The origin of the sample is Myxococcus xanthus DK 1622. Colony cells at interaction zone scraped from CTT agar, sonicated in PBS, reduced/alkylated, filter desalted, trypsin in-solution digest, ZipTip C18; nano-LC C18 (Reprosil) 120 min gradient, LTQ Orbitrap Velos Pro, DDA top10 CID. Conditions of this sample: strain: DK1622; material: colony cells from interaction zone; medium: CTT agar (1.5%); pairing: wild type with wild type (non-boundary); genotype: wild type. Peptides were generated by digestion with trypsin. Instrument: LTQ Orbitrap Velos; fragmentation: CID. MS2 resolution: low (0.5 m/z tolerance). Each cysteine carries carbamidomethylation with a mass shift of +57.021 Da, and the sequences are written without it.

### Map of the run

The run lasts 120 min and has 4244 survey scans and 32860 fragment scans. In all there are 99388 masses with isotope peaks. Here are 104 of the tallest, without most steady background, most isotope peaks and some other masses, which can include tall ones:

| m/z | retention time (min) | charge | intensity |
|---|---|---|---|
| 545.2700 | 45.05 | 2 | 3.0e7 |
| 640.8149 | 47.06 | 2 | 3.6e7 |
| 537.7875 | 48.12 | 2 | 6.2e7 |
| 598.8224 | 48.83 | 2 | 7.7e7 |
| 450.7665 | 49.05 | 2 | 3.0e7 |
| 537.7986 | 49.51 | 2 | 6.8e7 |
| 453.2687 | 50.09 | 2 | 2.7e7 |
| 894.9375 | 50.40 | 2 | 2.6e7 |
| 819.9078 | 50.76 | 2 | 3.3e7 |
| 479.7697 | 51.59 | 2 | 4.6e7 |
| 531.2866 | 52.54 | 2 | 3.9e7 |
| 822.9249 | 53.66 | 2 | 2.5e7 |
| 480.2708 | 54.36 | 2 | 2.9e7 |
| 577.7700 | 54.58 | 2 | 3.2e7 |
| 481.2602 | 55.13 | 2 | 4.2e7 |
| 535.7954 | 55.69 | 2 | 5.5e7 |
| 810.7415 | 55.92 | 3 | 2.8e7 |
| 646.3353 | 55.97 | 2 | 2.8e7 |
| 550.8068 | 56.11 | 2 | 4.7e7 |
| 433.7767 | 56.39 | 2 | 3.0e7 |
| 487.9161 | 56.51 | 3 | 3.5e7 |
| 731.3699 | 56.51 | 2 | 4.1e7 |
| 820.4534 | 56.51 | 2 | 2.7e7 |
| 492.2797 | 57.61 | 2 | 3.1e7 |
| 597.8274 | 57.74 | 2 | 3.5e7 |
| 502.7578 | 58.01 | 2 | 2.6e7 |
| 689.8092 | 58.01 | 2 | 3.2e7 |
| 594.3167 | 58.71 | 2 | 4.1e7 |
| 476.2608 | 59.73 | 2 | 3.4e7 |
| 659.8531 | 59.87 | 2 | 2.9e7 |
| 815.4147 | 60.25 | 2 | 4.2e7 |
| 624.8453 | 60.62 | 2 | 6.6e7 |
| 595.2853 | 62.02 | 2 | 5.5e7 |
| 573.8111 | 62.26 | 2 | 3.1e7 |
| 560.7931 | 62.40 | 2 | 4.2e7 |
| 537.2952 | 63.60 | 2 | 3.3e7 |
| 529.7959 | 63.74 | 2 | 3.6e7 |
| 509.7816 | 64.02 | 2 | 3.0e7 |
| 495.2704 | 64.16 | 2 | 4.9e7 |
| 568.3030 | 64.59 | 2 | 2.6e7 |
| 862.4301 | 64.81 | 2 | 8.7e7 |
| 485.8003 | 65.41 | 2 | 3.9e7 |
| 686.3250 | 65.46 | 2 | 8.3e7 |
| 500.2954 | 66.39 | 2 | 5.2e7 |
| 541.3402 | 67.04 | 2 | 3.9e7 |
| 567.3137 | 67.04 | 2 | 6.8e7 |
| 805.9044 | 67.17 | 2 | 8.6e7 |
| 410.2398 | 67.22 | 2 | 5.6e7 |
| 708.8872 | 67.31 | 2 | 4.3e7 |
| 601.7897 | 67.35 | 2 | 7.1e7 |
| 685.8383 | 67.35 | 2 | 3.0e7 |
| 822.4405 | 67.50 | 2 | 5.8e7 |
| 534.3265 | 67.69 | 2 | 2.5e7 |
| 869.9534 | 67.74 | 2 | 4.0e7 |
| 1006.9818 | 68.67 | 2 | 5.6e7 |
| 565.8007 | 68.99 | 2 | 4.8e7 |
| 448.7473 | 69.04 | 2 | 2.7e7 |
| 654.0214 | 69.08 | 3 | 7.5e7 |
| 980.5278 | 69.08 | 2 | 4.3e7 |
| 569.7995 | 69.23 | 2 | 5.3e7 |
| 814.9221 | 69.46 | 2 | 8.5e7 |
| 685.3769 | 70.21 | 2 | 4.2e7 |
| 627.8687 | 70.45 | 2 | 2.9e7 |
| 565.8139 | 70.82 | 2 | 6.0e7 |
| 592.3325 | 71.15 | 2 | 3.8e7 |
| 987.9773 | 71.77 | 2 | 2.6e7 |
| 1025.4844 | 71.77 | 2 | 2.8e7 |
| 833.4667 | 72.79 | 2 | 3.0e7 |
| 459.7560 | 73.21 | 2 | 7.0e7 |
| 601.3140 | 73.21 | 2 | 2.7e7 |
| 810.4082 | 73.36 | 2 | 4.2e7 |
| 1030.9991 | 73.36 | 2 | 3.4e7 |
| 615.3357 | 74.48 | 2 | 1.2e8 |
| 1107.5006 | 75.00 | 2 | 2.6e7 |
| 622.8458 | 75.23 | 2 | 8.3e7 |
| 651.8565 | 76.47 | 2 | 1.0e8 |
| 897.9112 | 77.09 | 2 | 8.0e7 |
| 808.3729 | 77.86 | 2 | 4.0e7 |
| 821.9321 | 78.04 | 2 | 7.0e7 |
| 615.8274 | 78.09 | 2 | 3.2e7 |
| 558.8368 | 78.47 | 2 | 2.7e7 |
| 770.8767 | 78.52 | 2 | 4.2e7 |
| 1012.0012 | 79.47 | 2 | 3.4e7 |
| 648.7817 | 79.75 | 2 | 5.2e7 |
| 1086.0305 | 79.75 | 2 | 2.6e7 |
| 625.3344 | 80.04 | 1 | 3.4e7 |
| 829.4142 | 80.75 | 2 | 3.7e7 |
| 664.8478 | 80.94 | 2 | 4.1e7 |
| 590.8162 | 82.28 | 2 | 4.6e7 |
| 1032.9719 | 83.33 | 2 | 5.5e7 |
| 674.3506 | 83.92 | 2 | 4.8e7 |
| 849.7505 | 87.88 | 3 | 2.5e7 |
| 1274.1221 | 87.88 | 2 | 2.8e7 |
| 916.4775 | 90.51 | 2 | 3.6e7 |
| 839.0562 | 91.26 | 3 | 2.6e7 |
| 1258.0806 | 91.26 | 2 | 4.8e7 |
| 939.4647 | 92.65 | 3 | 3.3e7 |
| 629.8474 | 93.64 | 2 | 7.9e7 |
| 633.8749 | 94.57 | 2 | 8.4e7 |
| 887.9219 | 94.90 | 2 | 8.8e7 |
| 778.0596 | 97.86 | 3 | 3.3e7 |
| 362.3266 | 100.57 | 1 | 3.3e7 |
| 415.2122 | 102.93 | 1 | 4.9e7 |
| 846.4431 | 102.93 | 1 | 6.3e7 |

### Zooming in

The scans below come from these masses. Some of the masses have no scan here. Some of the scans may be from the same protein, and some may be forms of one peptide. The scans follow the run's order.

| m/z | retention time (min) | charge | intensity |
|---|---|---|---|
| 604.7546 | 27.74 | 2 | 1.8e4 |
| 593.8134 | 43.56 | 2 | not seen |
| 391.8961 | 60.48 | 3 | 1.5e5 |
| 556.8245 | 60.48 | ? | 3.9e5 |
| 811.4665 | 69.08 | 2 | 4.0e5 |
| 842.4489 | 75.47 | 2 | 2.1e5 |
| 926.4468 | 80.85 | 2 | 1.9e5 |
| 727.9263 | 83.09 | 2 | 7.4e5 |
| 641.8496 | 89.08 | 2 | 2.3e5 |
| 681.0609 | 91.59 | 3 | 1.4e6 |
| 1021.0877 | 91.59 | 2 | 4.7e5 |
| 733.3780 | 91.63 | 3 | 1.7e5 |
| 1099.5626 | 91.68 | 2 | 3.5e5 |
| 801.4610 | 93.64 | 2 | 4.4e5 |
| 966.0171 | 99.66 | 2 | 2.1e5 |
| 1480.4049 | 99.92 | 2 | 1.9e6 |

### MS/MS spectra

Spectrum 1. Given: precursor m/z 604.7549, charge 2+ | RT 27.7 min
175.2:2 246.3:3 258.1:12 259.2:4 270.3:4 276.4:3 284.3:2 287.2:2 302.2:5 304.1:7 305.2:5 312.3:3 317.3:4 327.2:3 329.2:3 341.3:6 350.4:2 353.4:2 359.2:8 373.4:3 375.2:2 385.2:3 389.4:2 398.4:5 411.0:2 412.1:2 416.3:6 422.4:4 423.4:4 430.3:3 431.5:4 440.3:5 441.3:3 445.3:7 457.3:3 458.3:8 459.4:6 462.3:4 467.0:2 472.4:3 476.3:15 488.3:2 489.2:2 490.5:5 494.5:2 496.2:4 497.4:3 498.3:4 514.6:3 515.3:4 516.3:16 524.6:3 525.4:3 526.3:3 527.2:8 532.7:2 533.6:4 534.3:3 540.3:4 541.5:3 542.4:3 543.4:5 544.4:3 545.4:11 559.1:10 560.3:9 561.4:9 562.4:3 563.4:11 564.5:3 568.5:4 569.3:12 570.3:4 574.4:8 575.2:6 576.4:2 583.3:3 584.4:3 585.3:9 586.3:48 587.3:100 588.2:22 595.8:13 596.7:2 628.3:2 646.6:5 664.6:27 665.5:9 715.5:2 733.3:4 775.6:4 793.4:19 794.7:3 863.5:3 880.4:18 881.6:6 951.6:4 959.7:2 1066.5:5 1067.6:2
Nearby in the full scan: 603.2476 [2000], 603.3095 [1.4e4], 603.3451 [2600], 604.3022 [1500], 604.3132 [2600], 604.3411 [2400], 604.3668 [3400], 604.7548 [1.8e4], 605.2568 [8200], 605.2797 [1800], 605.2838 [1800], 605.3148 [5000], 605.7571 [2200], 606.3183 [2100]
Interpretation: AADASETSDEGR
Match confidence: almost certain, 99%
Other candidates: none
Explained peaks: 175.2 = y1, 476.3 = y4, 563.4 = y5, 664.6 = y6, 793.4 = y7, 880.4 = y8, 1066.5 = y10, 569.3 = y11++, 258.1 = b3, 329.2 = b4, 416.3 = b5, 545.4 = b6, 733.3 = b8, 458.3 = y4-H2O, 527.2 = b6-H2O, 628.3 = b7-H2O, 595.8 = prec-H2O++, 564.5 = y5 isotope, 665.5 = y6 isotope, 881.6 = y8 isotope, 1067.6 = y10 isotope

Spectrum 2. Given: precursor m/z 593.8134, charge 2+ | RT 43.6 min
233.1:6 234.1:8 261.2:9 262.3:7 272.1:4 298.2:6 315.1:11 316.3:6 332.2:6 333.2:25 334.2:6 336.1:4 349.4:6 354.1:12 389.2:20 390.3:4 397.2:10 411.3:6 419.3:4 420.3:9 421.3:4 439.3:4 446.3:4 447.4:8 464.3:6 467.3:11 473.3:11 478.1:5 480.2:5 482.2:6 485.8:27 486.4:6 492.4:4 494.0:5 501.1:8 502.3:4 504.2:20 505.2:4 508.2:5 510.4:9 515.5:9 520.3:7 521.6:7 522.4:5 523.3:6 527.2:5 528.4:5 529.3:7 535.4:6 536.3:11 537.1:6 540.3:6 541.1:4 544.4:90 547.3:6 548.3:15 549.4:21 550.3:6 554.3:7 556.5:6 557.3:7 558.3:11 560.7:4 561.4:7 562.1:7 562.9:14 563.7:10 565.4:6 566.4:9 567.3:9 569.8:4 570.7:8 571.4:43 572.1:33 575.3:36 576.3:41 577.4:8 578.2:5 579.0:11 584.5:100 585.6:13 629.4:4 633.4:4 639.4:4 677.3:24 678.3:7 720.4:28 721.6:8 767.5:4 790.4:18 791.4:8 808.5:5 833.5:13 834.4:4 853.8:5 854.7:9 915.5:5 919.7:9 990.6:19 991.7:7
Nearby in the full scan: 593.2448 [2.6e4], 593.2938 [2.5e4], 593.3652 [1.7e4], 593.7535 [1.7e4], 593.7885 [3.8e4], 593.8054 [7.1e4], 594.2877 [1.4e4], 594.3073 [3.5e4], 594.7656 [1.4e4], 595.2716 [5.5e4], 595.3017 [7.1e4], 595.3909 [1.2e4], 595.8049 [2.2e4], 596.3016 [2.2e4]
Interpretation: VPAEIEQASSR
Match confidence: highly likely, 90%
Other candidates: none
Explained peaks: 420.3 = y4, 548.3 = y5, 677.3 = y6, 790.4 = y7, 919.7 = y8, 990.6 = y9, 544.4 = y10++, 397.2 = b4, 510.4 = b5, 639.4 = b6, 767.5 = b7, 332.2 = y3-NH3, 492.4 = b5-H2O, 584.5 = prec-H2O++, 678.3 = y6 isotope, 791.4 = y7 isotope, 991.7 = y9 isotope

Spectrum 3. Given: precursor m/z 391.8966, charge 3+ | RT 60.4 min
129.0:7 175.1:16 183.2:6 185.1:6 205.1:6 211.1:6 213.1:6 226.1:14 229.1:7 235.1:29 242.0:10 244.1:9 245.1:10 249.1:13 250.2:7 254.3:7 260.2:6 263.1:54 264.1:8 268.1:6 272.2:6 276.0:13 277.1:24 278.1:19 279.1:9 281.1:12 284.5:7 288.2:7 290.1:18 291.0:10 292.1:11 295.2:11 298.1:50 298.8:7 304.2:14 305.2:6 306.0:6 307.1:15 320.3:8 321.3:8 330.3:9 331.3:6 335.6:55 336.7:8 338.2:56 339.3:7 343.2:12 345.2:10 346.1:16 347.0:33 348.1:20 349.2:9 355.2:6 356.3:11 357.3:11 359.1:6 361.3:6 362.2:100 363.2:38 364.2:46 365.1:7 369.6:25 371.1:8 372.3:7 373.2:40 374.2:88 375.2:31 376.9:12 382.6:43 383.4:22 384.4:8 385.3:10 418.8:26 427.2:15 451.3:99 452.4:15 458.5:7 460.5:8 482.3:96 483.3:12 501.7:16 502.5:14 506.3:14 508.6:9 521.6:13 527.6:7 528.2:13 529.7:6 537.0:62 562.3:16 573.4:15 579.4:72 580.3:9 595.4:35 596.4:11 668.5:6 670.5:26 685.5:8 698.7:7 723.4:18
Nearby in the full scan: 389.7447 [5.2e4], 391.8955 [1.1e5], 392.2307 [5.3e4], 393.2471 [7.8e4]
Interpretation: RPEVLQLYR
Match confidence: almost certain, 99%
Other candidates: none
Explained peaks: 175.1 = y1, 338.2 = y2, 451.3 = y3, 579.4 = y4, 347.0 = y5++, 254.3 = b2, 482.3 = b4, 595.4 = b5, 298.1 = b5++, 723.4 = b6, 362.2 = b6++, 418.8 = b7++, 320.3 = y2-H2O, 452.4 = y3 isotope, 483.3 = b4 isotope, 580.3 = y4 isotope, 596.4 = b5 isotope

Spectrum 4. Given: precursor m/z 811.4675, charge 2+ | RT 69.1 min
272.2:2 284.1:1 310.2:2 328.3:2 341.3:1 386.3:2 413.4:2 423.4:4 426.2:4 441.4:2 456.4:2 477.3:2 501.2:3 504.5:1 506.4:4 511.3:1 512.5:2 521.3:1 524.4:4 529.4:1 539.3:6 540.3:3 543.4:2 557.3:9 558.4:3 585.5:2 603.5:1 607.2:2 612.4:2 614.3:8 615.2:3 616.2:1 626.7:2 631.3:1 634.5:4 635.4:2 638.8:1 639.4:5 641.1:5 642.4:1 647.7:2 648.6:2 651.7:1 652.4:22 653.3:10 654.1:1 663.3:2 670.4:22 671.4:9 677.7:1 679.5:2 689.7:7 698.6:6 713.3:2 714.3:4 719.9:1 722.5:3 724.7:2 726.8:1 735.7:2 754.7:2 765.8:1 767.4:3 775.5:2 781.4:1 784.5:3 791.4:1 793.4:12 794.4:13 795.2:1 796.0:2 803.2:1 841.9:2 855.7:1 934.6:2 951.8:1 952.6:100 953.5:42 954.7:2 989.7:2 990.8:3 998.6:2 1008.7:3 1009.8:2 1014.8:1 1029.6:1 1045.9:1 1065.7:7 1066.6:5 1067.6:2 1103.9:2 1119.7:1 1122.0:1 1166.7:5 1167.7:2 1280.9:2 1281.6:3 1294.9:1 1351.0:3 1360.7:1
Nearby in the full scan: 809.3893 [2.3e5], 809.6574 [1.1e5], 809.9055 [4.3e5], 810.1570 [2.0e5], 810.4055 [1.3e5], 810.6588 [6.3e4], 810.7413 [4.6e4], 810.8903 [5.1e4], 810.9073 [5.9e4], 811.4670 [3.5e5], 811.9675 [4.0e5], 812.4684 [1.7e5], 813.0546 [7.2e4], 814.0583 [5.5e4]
Interpretation: IITQTIPAAVIDNPR
Match confidence: almost certain, 99%
Other candidates: none
Explained peaks: 501.2 = y4, 614.3 = y5, 784.5 = y7, 952.6 = y9, 1065.7 = y10, 1166.7 = y11, 328.3 = b3, 557.3 = b5, 670.4 = b6, 1008.7 = b10, 310.2 = b3-H2O, 539.3 = b5-H2O, 652.4 = b6-H2O, 990.8 = b10-H2O, 558.4 = b5 isotope, 615.2 = y5 isotope, 653.3 = b6-H2O isotope, 671.4 = b6 isotope, 953.5 = y9 isotope, 1009.8 = b10 isotope, 1066.6 = y10 isotope, 1167.7 = y11 isotope

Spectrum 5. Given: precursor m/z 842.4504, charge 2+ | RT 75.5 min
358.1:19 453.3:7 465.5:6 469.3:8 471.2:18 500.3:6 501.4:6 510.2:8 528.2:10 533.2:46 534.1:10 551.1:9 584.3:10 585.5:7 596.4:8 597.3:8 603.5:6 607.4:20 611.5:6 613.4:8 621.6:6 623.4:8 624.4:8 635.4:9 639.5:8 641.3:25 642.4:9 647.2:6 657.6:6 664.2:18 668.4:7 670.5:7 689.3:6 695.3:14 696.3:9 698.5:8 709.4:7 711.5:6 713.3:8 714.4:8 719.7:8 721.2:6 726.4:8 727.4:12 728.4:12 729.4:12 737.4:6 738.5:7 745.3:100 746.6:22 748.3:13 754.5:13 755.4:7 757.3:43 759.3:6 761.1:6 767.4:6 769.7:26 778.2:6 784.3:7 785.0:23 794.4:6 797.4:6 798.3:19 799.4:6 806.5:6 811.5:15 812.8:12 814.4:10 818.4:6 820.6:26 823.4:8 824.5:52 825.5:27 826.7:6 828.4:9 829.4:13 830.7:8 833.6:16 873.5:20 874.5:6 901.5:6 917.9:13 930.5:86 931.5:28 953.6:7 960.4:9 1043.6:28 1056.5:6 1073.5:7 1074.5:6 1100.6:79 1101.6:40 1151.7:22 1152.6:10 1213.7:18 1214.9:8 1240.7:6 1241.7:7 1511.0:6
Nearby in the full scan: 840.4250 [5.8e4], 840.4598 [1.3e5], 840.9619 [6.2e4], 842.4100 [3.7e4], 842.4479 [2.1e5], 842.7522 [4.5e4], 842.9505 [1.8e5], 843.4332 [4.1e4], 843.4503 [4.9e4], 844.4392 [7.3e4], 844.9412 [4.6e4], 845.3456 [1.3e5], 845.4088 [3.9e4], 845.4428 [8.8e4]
Interpretation: DLELLGLGKPDAASER
Match confidence: almost certain, 99%
Other candidates: none
Explained peaks: 533.2 = y5, 745.3 = y7, 873.5 = y8, 930.5 = y9, 1043.6 = y10, 1100.6 = y11, 1213.7 = y12, 607.4 = y12++, 664.2 = y13++, 785.0 = y15++, 358.1 = b3, 471.2 = b4, 584.3 = b5, 641.3 = b6, 754.5 = b7, 811.5 = b8, 1151.7 = b11, 727.4 = y7-H2O, 453.3 = b4-H2O, 623.4 = b6-H2O, 613.4 = a6, 726.4 = a7, 728.4 = y14++ or y7-NH3, 833.6 = prec-H2O++, 534.1 = y5 isotope, 642.4 = b6 isotope, 755.4 = b7 isotope, 874.5 = y8 isotope, 931.5 = y9 isotope, 1101.6 = y11 isotope, 1152.6 = b11 isotope

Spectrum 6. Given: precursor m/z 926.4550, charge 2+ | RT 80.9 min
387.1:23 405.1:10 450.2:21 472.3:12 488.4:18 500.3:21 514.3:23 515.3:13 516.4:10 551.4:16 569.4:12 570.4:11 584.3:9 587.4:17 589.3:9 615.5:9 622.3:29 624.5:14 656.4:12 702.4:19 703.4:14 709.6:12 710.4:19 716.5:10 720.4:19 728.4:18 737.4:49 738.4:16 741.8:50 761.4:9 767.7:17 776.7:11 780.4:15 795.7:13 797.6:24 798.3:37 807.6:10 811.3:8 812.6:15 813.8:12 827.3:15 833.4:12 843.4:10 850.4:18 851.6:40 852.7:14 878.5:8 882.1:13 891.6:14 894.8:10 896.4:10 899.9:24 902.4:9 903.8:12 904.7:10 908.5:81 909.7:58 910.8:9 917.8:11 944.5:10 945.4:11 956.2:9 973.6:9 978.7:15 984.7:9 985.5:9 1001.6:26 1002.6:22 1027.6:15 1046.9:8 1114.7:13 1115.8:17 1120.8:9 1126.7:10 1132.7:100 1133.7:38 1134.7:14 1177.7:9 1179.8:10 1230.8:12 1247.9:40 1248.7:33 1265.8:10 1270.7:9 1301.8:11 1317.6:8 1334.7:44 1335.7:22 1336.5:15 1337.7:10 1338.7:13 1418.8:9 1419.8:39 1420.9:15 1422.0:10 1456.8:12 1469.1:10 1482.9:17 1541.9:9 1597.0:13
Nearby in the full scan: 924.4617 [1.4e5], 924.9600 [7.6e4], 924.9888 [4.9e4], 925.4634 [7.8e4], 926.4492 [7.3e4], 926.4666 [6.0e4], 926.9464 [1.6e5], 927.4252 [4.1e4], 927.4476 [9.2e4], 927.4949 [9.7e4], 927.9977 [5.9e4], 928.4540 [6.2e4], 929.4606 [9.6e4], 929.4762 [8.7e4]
Interpretation: EQFLSDPNALDATFQR
Match confidence: highly likely, 90%
Other candidates: none
Explained peaks: 450.2 = y3, 551.4 = y4, 622.3 = y5, 737.4 = y6, 850.4 = y7, 1132.7 = y10, 1247.9 = y11, 624.5 = y11++, 1334.7 = y12, 798.3 = y14++, 405.1 = b3, 720.4 = b6, 1317.6 = y12-NH3, 500.3 = b4-H2O, 587.4 = b5-H2O, 702.4 = b6-H2O, 917.8 = prec-H2O++, 738.4 = y6 isotope, 1133.7 = y10 isotope, 1248.7 = y11 isotope, 1335.7 = y12 isotope

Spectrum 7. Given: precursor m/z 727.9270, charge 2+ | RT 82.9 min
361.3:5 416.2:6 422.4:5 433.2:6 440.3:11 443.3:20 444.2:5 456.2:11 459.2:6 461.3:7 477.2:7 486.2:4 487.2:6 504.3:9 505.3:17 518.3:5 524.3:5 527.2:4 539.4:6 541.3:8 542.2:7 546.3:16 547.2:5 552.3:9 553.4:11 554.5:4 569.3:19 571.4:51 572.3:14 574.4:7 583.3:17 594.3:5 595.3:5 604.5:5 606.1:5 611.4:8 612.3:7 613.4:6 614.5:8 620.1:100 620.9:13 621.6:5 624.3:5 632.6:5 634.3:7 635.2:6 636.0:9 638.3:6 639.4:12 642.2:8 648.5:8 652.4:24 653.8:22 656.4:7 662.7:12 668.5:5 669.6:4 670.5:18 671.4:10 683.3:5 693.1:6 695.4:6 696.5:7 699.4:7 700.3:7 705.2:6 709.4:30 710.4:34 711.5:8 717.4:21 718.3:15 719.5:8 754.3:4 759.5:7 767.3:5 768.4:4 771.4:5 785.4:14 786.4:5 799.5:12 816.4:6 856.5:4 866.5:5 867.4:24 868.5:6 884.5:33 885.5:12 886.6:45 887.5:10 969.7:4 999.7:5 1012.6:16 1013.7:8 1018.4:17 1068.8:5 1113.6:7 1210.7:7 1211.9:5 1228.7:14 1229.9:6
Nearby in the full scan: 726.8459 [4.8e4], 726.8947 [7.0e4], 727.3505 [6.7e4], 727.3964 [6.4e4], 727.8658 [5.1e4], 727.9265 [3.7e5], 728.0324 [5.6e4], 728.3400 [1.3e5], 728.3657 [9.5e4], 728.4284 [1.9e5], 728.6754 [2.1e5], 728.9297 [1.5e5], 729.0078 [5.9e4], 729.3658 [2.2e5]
Interpretation: IIDNLSEVKPTLL
Match confidence: almost certain, 99%
Other candidates: none
Explained peaks: 443.3 = y4, 571.4 = y5, 670.5 = y6, 799.5 = y7, 886.6 = y8, 999.7 = y9, 1228.7 = y11, 456.2 = b4, 569.3 = b5, 656.4 = b6, 785.4 = b7, 884.5 = b8, 1012.6 = b9, 553.4 = y5-H2O, 552.3 = b5-NH3, 638.3 = b6-H2O, 639.4 = b6-NH3, 866.5 = b8-H2O, 867.4 = b8-NH3, 541.3 = a5, 856.5 = a8, 444.2 = y4 isotope, 572.3 = y5 isotope, 671.4 = y6 isotope, 786.4 = b7 isotope, 885.5 = b8 isotope, 887.5 = y8 isotope, 1013.7 = b9 isotope

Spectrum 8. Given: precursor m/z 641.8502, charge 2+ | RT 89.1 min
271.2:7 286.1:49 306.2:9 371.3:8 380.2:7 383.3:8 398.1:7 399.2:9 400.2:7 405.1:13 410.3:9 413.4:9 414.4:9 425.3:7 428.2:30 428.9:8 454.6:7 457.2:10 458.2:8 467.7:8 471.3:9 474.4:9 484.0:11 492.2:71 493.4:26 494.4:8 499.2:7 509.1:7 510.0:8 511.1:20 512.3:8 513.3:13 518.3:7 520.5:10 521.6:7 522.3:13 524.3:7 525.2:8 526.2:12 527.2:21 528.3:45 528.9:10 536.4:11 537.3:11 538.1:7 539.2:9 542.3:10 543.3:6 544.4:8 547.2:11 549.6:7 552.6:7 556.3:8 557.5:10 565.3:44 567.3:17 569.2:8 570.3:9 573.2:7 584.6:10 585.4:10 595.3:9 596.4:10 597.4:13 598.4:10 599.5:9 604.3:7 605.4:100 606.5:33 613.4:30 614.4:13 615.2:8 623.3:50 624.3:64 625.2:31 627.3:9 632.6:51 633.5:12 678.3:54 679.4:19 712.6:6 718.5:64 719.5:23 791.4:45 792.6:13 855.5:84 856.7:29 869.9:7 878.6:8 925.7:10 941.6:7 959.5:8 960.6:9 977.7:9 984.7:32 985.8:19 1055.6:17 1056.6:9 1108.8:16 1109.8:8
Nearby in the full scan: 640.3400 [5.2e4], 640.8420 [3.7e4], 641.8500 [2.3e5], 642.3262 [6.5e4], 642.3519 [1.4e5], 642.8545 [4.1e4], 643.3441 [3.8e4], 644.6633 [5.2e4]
Interpretation: GGLAEHILSVMR
Match confidence: about even, 60%
Other candidates: GGLAEHLLSVMR (less likely, 35%)
These differ only by I and L, which have the same mass.
Explained peaks (best match): 306.2 = y2, 405.1 = y3, 492.2 = y4, 605.4 = y5, 718.5 = y6, 855.5 = y7, 984.7 = y8, 1055.6 = y9, 528.3 = y9++, 613.4 = y11++, 428.2 = b5, 565.3 = b6, 678.3 = b7, 791.4 = b8, 977.7 = b10, 410.3 = b5-H2O, 959.5 = b10-H2O, 271.2 = a4, 632.6 = prec-H2O++, 493.4 = y4 isotope, 606.5 = y5 isotope, 679.4 = b7 isotope, 719.5 = y6 isotope, 792.6 = b8 isotope, 856.7 = y7 isotope, 985.8 = y8 isotope, 1056.6 = y9 isotope

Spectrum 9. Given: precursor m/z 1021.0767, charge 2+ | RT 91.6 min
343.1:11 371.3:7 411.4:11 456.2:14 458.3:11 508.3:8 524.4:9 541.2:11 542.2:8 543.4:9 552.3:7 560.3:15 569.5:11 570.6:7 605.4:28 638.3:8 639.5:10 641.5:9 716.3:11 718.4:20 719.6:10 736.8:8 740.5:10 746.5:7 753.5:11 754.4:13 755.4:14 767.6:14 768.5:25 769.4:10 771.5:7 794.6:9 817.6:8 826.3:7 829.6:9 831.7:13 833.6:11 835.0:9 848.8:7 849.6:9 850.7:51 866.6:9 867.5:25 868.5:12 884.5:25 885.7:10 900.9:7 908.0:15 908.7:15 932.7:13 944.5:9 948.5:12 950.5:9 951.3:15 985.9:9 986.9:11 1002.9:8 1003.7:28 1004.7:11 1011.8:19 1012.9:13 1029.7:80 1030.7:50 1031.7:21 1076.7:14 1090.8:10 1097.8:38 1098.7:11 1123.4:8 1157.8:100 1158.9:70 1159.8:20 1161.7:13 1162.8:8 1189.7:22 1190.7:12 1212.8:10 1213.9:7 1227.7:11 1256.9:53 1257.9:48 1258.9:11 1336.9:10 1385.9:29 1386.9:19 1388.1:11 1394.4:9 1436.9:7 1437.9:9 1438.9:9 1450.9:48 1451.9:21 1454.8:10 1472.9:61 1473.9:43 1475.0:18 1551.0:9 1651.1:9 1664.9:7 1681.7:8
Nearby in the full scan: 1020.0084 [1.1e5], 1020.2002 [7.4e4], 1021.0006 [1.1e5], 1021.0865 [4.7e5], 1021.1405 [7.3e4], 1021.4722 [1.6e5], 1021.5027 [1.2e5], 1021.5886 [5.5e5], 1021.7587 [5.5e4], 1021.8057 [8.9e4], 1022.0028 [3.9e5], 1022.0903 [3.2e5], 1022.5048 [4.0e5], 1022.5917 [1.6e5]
Relative to scan 7, this peptide measures about 586.30 Da heavier. The peaks in common include that scan's b4, b5 and b8. Shifted by that mass: scan 7's y4 to 1029.7 (y9 here), y5 to 1157.8 (y10 here), y6 to 1256.9 (y11 here), y7 to 1385.9 (y12 here), y8 to 1472.9 (y13 here).
Interpretation: IIDNLSEVKPTLLFSVPR
Match confidence: highly likely, 90%
Other candidates: none
Explained peaks: 371.3 = y3, 458.3 = y4, 605.4 = y5, 718.4 = y6, 831.7 = y7, 932.7 = y8, 1029.7 = y9, 1157.8 = y10, 1256.9 = y11, 1385.9 = y12, 1472.9 = y13, 850.7 = y15++, 908.0 = y16++, 456.2 = b4, 569.5 = b5, 884.5 = b8, 1436.9 = b13, 552.3 = b5-NH3, 638.3 = b6-H2O, 768.5 = b7-NH3, 866.6 = b8-H2O, 867.5 = b8-NH3, 719.6 = y6 isotope, 769.4 = b7-NH3 isotope, 868.5 = b8-NH3 isotope, 885.7 = b8 isotope, 1030.7 = y9 isotope, 1158.9 = y10 isotope, 1257.9 = y11 isotope, 1386.9 = y12 isotope, 1473.9 = y13 isotope

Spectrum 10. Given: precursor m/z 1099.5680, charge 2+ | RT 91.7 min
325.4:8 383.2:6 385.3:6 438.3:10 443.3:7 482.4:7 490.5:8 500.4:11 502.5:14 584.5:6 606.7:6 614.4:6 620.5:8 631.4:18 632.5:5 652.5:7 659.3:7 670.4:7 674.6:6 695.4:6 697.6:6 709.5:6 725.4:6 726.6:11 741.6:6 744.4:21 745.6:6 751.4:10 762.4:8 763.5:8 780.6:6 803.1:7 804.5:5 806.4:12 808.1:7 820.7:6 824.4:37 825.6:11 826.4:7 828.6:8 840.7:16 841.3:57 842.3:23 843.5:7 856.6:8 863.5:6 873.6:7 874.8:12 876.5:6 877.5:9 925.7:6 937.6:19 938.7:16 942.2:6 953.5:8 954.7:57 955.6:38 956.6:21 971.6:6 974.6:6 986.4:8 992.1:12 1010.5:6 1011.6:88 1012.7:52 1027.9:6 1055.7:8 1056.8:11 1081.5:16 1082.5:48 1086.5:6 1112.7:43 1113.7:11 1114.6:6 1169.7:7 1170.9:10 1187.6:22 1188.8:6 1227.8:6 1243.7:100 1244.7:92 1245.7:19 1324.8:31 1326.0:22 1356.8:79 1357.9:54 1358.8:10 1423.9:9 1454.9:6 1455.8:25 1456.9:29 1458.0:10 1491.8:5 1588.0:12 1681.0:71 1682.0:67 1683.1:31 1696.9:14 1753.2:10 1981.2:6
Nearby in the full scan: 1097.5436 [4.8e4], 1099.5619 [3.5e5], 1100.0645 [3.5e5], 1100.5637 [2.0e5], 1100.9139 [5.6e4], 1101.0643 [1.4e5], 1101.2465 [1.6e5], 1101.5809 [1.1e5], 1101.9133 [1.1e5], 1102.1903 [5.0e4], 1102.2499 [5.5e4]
Interpretation: EEGMAPQVIMTGPILEGLNAK
Match confidence: almost certain, 99%
Other candidates: none
Explained peaks: 502.5 = y5, 631.4 = y6, 744.4 = y7, 954.7 = y9, 1011.6 = y10, 1112.7 = y11, 1243.7 = y12, 1356.8 = y13, 1455.8 = y14, 1681.0 = y16, 841.3 = y16++, 876.5 = y17++, 942.2 = y18++, 1086.5 = b10, 1187.6 = b11, 1696.9 = b16, 614.4 = y6-NH3, 726.6 = y7-H2O, 725.4 = b7-H2O, 824.4 = b8-H2O, 1169.7 = b11-H2O, 937.6 = y9-NH3 or b9-H2O, 632.5 = y6 isotope, 745.6 = y7 isotope, 955.6 = y9 isotope, 1012.7 = y10 isotope, 1113.7 = y11 isotope, 1357.9 = y13 isotope, 1682.0 = y16 isotope

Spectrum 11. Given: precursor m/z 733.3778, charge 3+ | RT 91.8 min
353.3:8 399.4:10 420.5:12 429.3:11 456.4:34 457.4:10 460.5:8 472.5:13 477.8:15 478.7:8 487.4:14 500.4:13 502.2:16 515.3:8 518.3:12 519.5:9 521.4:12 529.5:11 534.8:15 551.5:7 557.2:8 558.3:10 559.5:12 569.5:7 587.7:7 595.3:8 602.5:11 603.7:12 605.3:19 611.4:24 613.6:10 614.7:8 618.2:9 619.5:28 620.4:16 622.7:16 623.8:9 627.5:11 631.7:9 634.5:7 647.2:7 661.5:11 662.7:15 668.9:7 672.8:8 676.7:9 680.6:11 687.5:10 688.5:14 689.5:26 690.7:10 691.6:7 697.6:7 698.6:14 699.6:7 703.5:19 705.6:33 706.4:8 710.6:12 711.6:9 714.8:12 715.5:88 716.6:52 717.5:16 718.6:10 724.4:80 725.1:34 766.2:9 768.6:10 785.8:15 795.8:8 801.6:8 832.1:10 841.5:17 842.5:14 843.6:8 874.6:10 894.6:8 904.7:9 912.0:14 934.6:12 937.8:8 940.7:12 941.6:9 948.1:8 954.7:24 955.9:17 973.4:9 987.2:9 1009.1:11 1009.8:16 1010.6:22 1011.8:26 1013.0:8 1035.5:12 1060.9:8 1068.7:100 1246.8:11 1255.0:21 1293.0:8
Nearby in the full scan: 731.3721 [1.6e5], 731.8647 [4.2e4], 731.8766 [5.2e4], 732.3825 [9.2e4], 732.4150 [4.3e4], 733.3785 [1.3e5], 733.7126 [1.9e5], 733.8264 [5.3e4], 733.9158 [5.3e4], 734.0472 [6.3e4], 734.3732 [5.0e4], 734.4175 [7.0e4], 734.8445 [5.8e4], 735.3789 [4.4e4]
Same neutral mass as scan 10, in a different charge state and at about the same time. Recurring here: that scan's y9, y10 and y16++.
Interpretation: EEGMAPQVIMTGPILEGLNAK
Match confidence: almost certain, 99%
Other candidates: none
Explained peaks: 954.7 = y9, 1011.8 = y10, 557.2 = y11++, 622.7 = y12++, 841.5 = y16++, 1035.5 = y20++, 518.3 = b5, 1068.7 = b10-H2O, 715.5 = a7, 429.3 = b4-H2O or y8++, 1013.0 = y10 isotope

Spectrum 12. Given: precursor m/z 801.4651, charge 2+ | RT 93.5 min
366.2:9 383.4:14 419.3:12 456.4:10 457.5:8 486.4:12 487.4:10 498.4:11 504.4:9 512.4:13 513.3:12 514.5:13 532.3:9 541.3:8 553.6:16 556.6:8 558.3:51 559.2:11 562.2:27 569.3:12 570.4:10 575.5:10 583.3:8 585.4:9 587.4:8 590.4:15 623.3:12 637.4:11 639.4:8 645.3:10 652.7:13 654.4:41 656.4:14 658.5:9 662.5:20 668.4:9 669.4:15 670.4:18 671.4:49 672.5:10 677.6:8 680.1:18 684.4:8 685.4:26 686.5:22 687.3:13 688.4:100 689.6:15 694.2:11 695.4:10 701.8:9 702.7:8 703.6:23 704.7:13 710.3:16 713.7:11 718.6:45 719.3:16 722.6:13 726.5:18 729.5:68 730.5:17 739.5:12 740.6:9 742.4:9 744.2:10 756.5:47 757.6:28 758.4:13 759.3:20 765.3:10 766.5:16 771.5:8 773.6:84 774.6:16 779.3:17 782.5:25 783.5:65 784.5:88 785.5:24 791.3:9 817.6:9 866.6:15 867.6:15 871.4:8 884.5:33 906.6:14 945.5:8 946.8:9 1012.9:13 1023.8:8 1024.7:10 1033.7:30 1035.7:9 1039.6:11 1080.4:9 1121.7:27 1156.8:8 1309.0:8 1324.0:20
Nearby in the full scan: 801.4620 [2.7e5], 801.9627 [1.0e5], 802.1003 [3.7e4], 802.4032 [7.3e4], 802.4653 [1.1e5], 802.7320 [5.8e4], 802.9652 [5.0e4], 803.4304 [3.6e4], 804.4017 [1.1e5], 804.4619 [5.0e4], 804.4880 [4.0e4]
Compared with scan 7, the neutral mass is about 147.08 Da heavier. The peaks in common include that scan's b4, b6 and b8. Shifted by that mass: scan 7's y4 to 590.4 (y5 here), y5 to 718.6 (y6 here), y6 to 817.6 (y7 here), y7 to 946.8 (y8 here), y8 to 1033.7 (y9 here).
Interpretation: IIDNLSEVKPTLLF
Match confidence: almost certain, 99%
Other candidates: none
Explained peaks: 590.4 = y5, 718.6 = y6, 817.6 = y7, 946.8 = y8, 1033.7 = y9, 688.4 = y12++, 456.4 = b4, 656.4 = b6, 884.5 = b8, 639.4 = b6-NH3

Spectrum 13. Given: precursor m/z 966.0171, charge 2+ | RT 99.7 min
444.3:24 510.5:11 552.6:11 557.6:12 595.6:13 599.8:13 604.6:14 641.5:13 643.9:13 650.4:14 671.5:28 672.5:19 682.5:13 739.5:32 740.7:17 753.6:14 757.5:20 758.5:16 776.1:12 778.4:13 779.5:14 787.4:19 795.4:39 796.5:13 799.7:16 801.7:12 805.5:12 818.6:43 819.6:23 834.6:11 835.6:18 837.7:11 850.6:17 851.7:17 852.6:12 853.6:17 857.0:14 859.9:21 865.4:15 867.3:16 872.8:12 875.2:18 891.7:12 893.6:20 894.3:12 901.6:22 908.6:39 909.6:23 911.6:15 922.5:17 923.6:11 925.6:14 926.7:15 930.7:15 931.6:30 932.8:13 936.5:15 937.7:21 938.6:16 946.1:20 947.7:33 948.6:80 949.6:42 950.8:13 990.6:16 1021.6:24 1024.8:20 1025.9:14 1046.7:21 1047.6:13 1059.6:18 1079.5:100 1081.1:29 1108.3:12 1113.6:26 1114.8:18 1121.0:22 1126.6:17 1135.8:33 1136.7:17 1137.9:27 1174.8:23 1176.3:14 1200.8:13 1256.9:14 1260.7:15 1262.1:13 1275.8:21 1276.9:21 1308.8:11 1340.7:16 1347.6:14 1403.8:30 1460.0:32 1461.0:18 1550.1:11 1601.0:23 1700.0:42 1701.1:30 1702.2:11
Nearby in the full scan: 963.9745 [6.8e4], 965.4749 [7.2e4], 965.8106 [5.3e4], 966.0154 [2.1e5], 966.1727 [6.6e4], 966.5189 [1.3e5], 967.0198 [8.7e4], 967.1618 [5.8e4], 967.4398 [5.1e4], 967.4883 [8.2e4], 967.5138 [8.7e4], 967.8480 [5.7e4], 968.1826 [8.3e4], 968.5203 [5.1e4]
Interpretation: ADVELGATDQLFNLLVGR
Match confidence: almost certain, 99%
Other candidates: none
Explained peaks: 444.3 = y4, 557.6 = y5, 671.5 = y6, 818.6 = y7, 931.6 = y8, 1059.6 = y9, 1174.8 = y10, 1275.8 = y11, 1403.8 = y13, 930.7 = y17++, 757.5 = b8, 1113.6 = b11, 1260.7 = b12, 1601.0 = b15, 1700.0 = b16, 739.5 = b8-H2O, 819.6 = y7 isotope, 1114.8 = b11 isotope, 1276.9 = y11 isotope, 1701.1 = b16 isotope

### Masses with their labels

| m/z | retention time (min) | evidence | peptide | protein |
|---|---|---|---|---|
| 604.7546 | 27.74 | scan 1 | AADASETSDEGR | OB-fold nucleic acid binding domain protein (Q1D8J8) |
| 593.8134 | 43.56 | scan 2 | VPAEIEQASSR | M3 family oligoendopeptidase (Q1D6F0) |
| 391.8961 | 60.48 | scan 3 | RPEVLQLYR | Long-chain-fatty-acid--CoA ligase (Q1D9B8) |
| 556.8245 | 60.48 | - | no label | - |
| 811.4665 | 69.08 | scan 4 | IITQTIPAAVIDNPR | M3 family oligoendopeptidase (Q1D6F0) |
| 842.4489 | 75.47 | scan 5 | DLELLGLGKPDAASER | M3 family oligoendopeptidase (Q1D6F0) |
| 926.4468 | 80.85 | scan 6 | EQFLSDPNALDATFQR | M3 family oligoendopeptidase (Q1D6F0) |
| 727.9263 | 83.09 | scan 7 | IIDNLSEVKPTLL | Long-chain-fatty-acid--CoA ligase (Q1D9B8) |
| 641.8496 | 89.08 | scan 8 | GGLAEHILSVMR (I or L uncertain) | OB-fold nucleic acid binding domain protein (Q1D8J8) |
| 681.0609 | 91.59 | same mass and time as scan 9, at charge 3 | IIDNLSEVKPTLLFSVPR | Long-chain-fatty-acid--CoA ligase (Q1D9B8) |
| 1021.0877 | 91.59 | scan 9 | IIDNLSEVKPTLLFSVPR | Long-chain-fatty-acid--CoA ligase (Q1D9B8) |
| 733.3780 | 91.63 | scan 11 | EEGMAPQVIMTGPILEGLNAK | tyrS |
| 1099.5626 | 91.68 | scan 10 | EEGMAPQVIMTGPILEGLNAK | tyrS |
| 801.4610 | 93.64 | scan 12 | IIDNLSEVKPTLLF | Long-chain-fatty-acid--CoA ligase (Q1D9B8) |
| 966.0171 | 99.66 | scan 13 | ADVELGATDQLFNLLVGR | tyrS |
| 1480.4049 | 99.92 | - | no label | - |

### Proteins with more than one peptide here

- Scans 1 and 8: 2 peptides of OB-fold nucleic acid binding domain protein (MXAN_2808, Q1D8J8). These scans cover residues 206-217 and 246-257 of its 466 residues.
- Scans 2, 4, 5 and 6: 4 peptides of M3 family oligoendopeptidase (MXAN_3583, Q1D6F0). These scans cover residues 126-141, 237-247, 315-329 and 577-592 of its 736 residues.
- Scans 3, 7, 9 and 12: 4 peptides of Long-chain-fatty-acid--CoA ligase (MXAN_2536, Q1D9B8). These scans cover residues 248-265 and 529-537 of its 604 residues.
- Scans 10, 11 and 13: 2 peptides of Tyrosine--tRNA ligase (tyrS, Q1D838). These scans cover residues 193-210 and 215-235 of its 420 residues.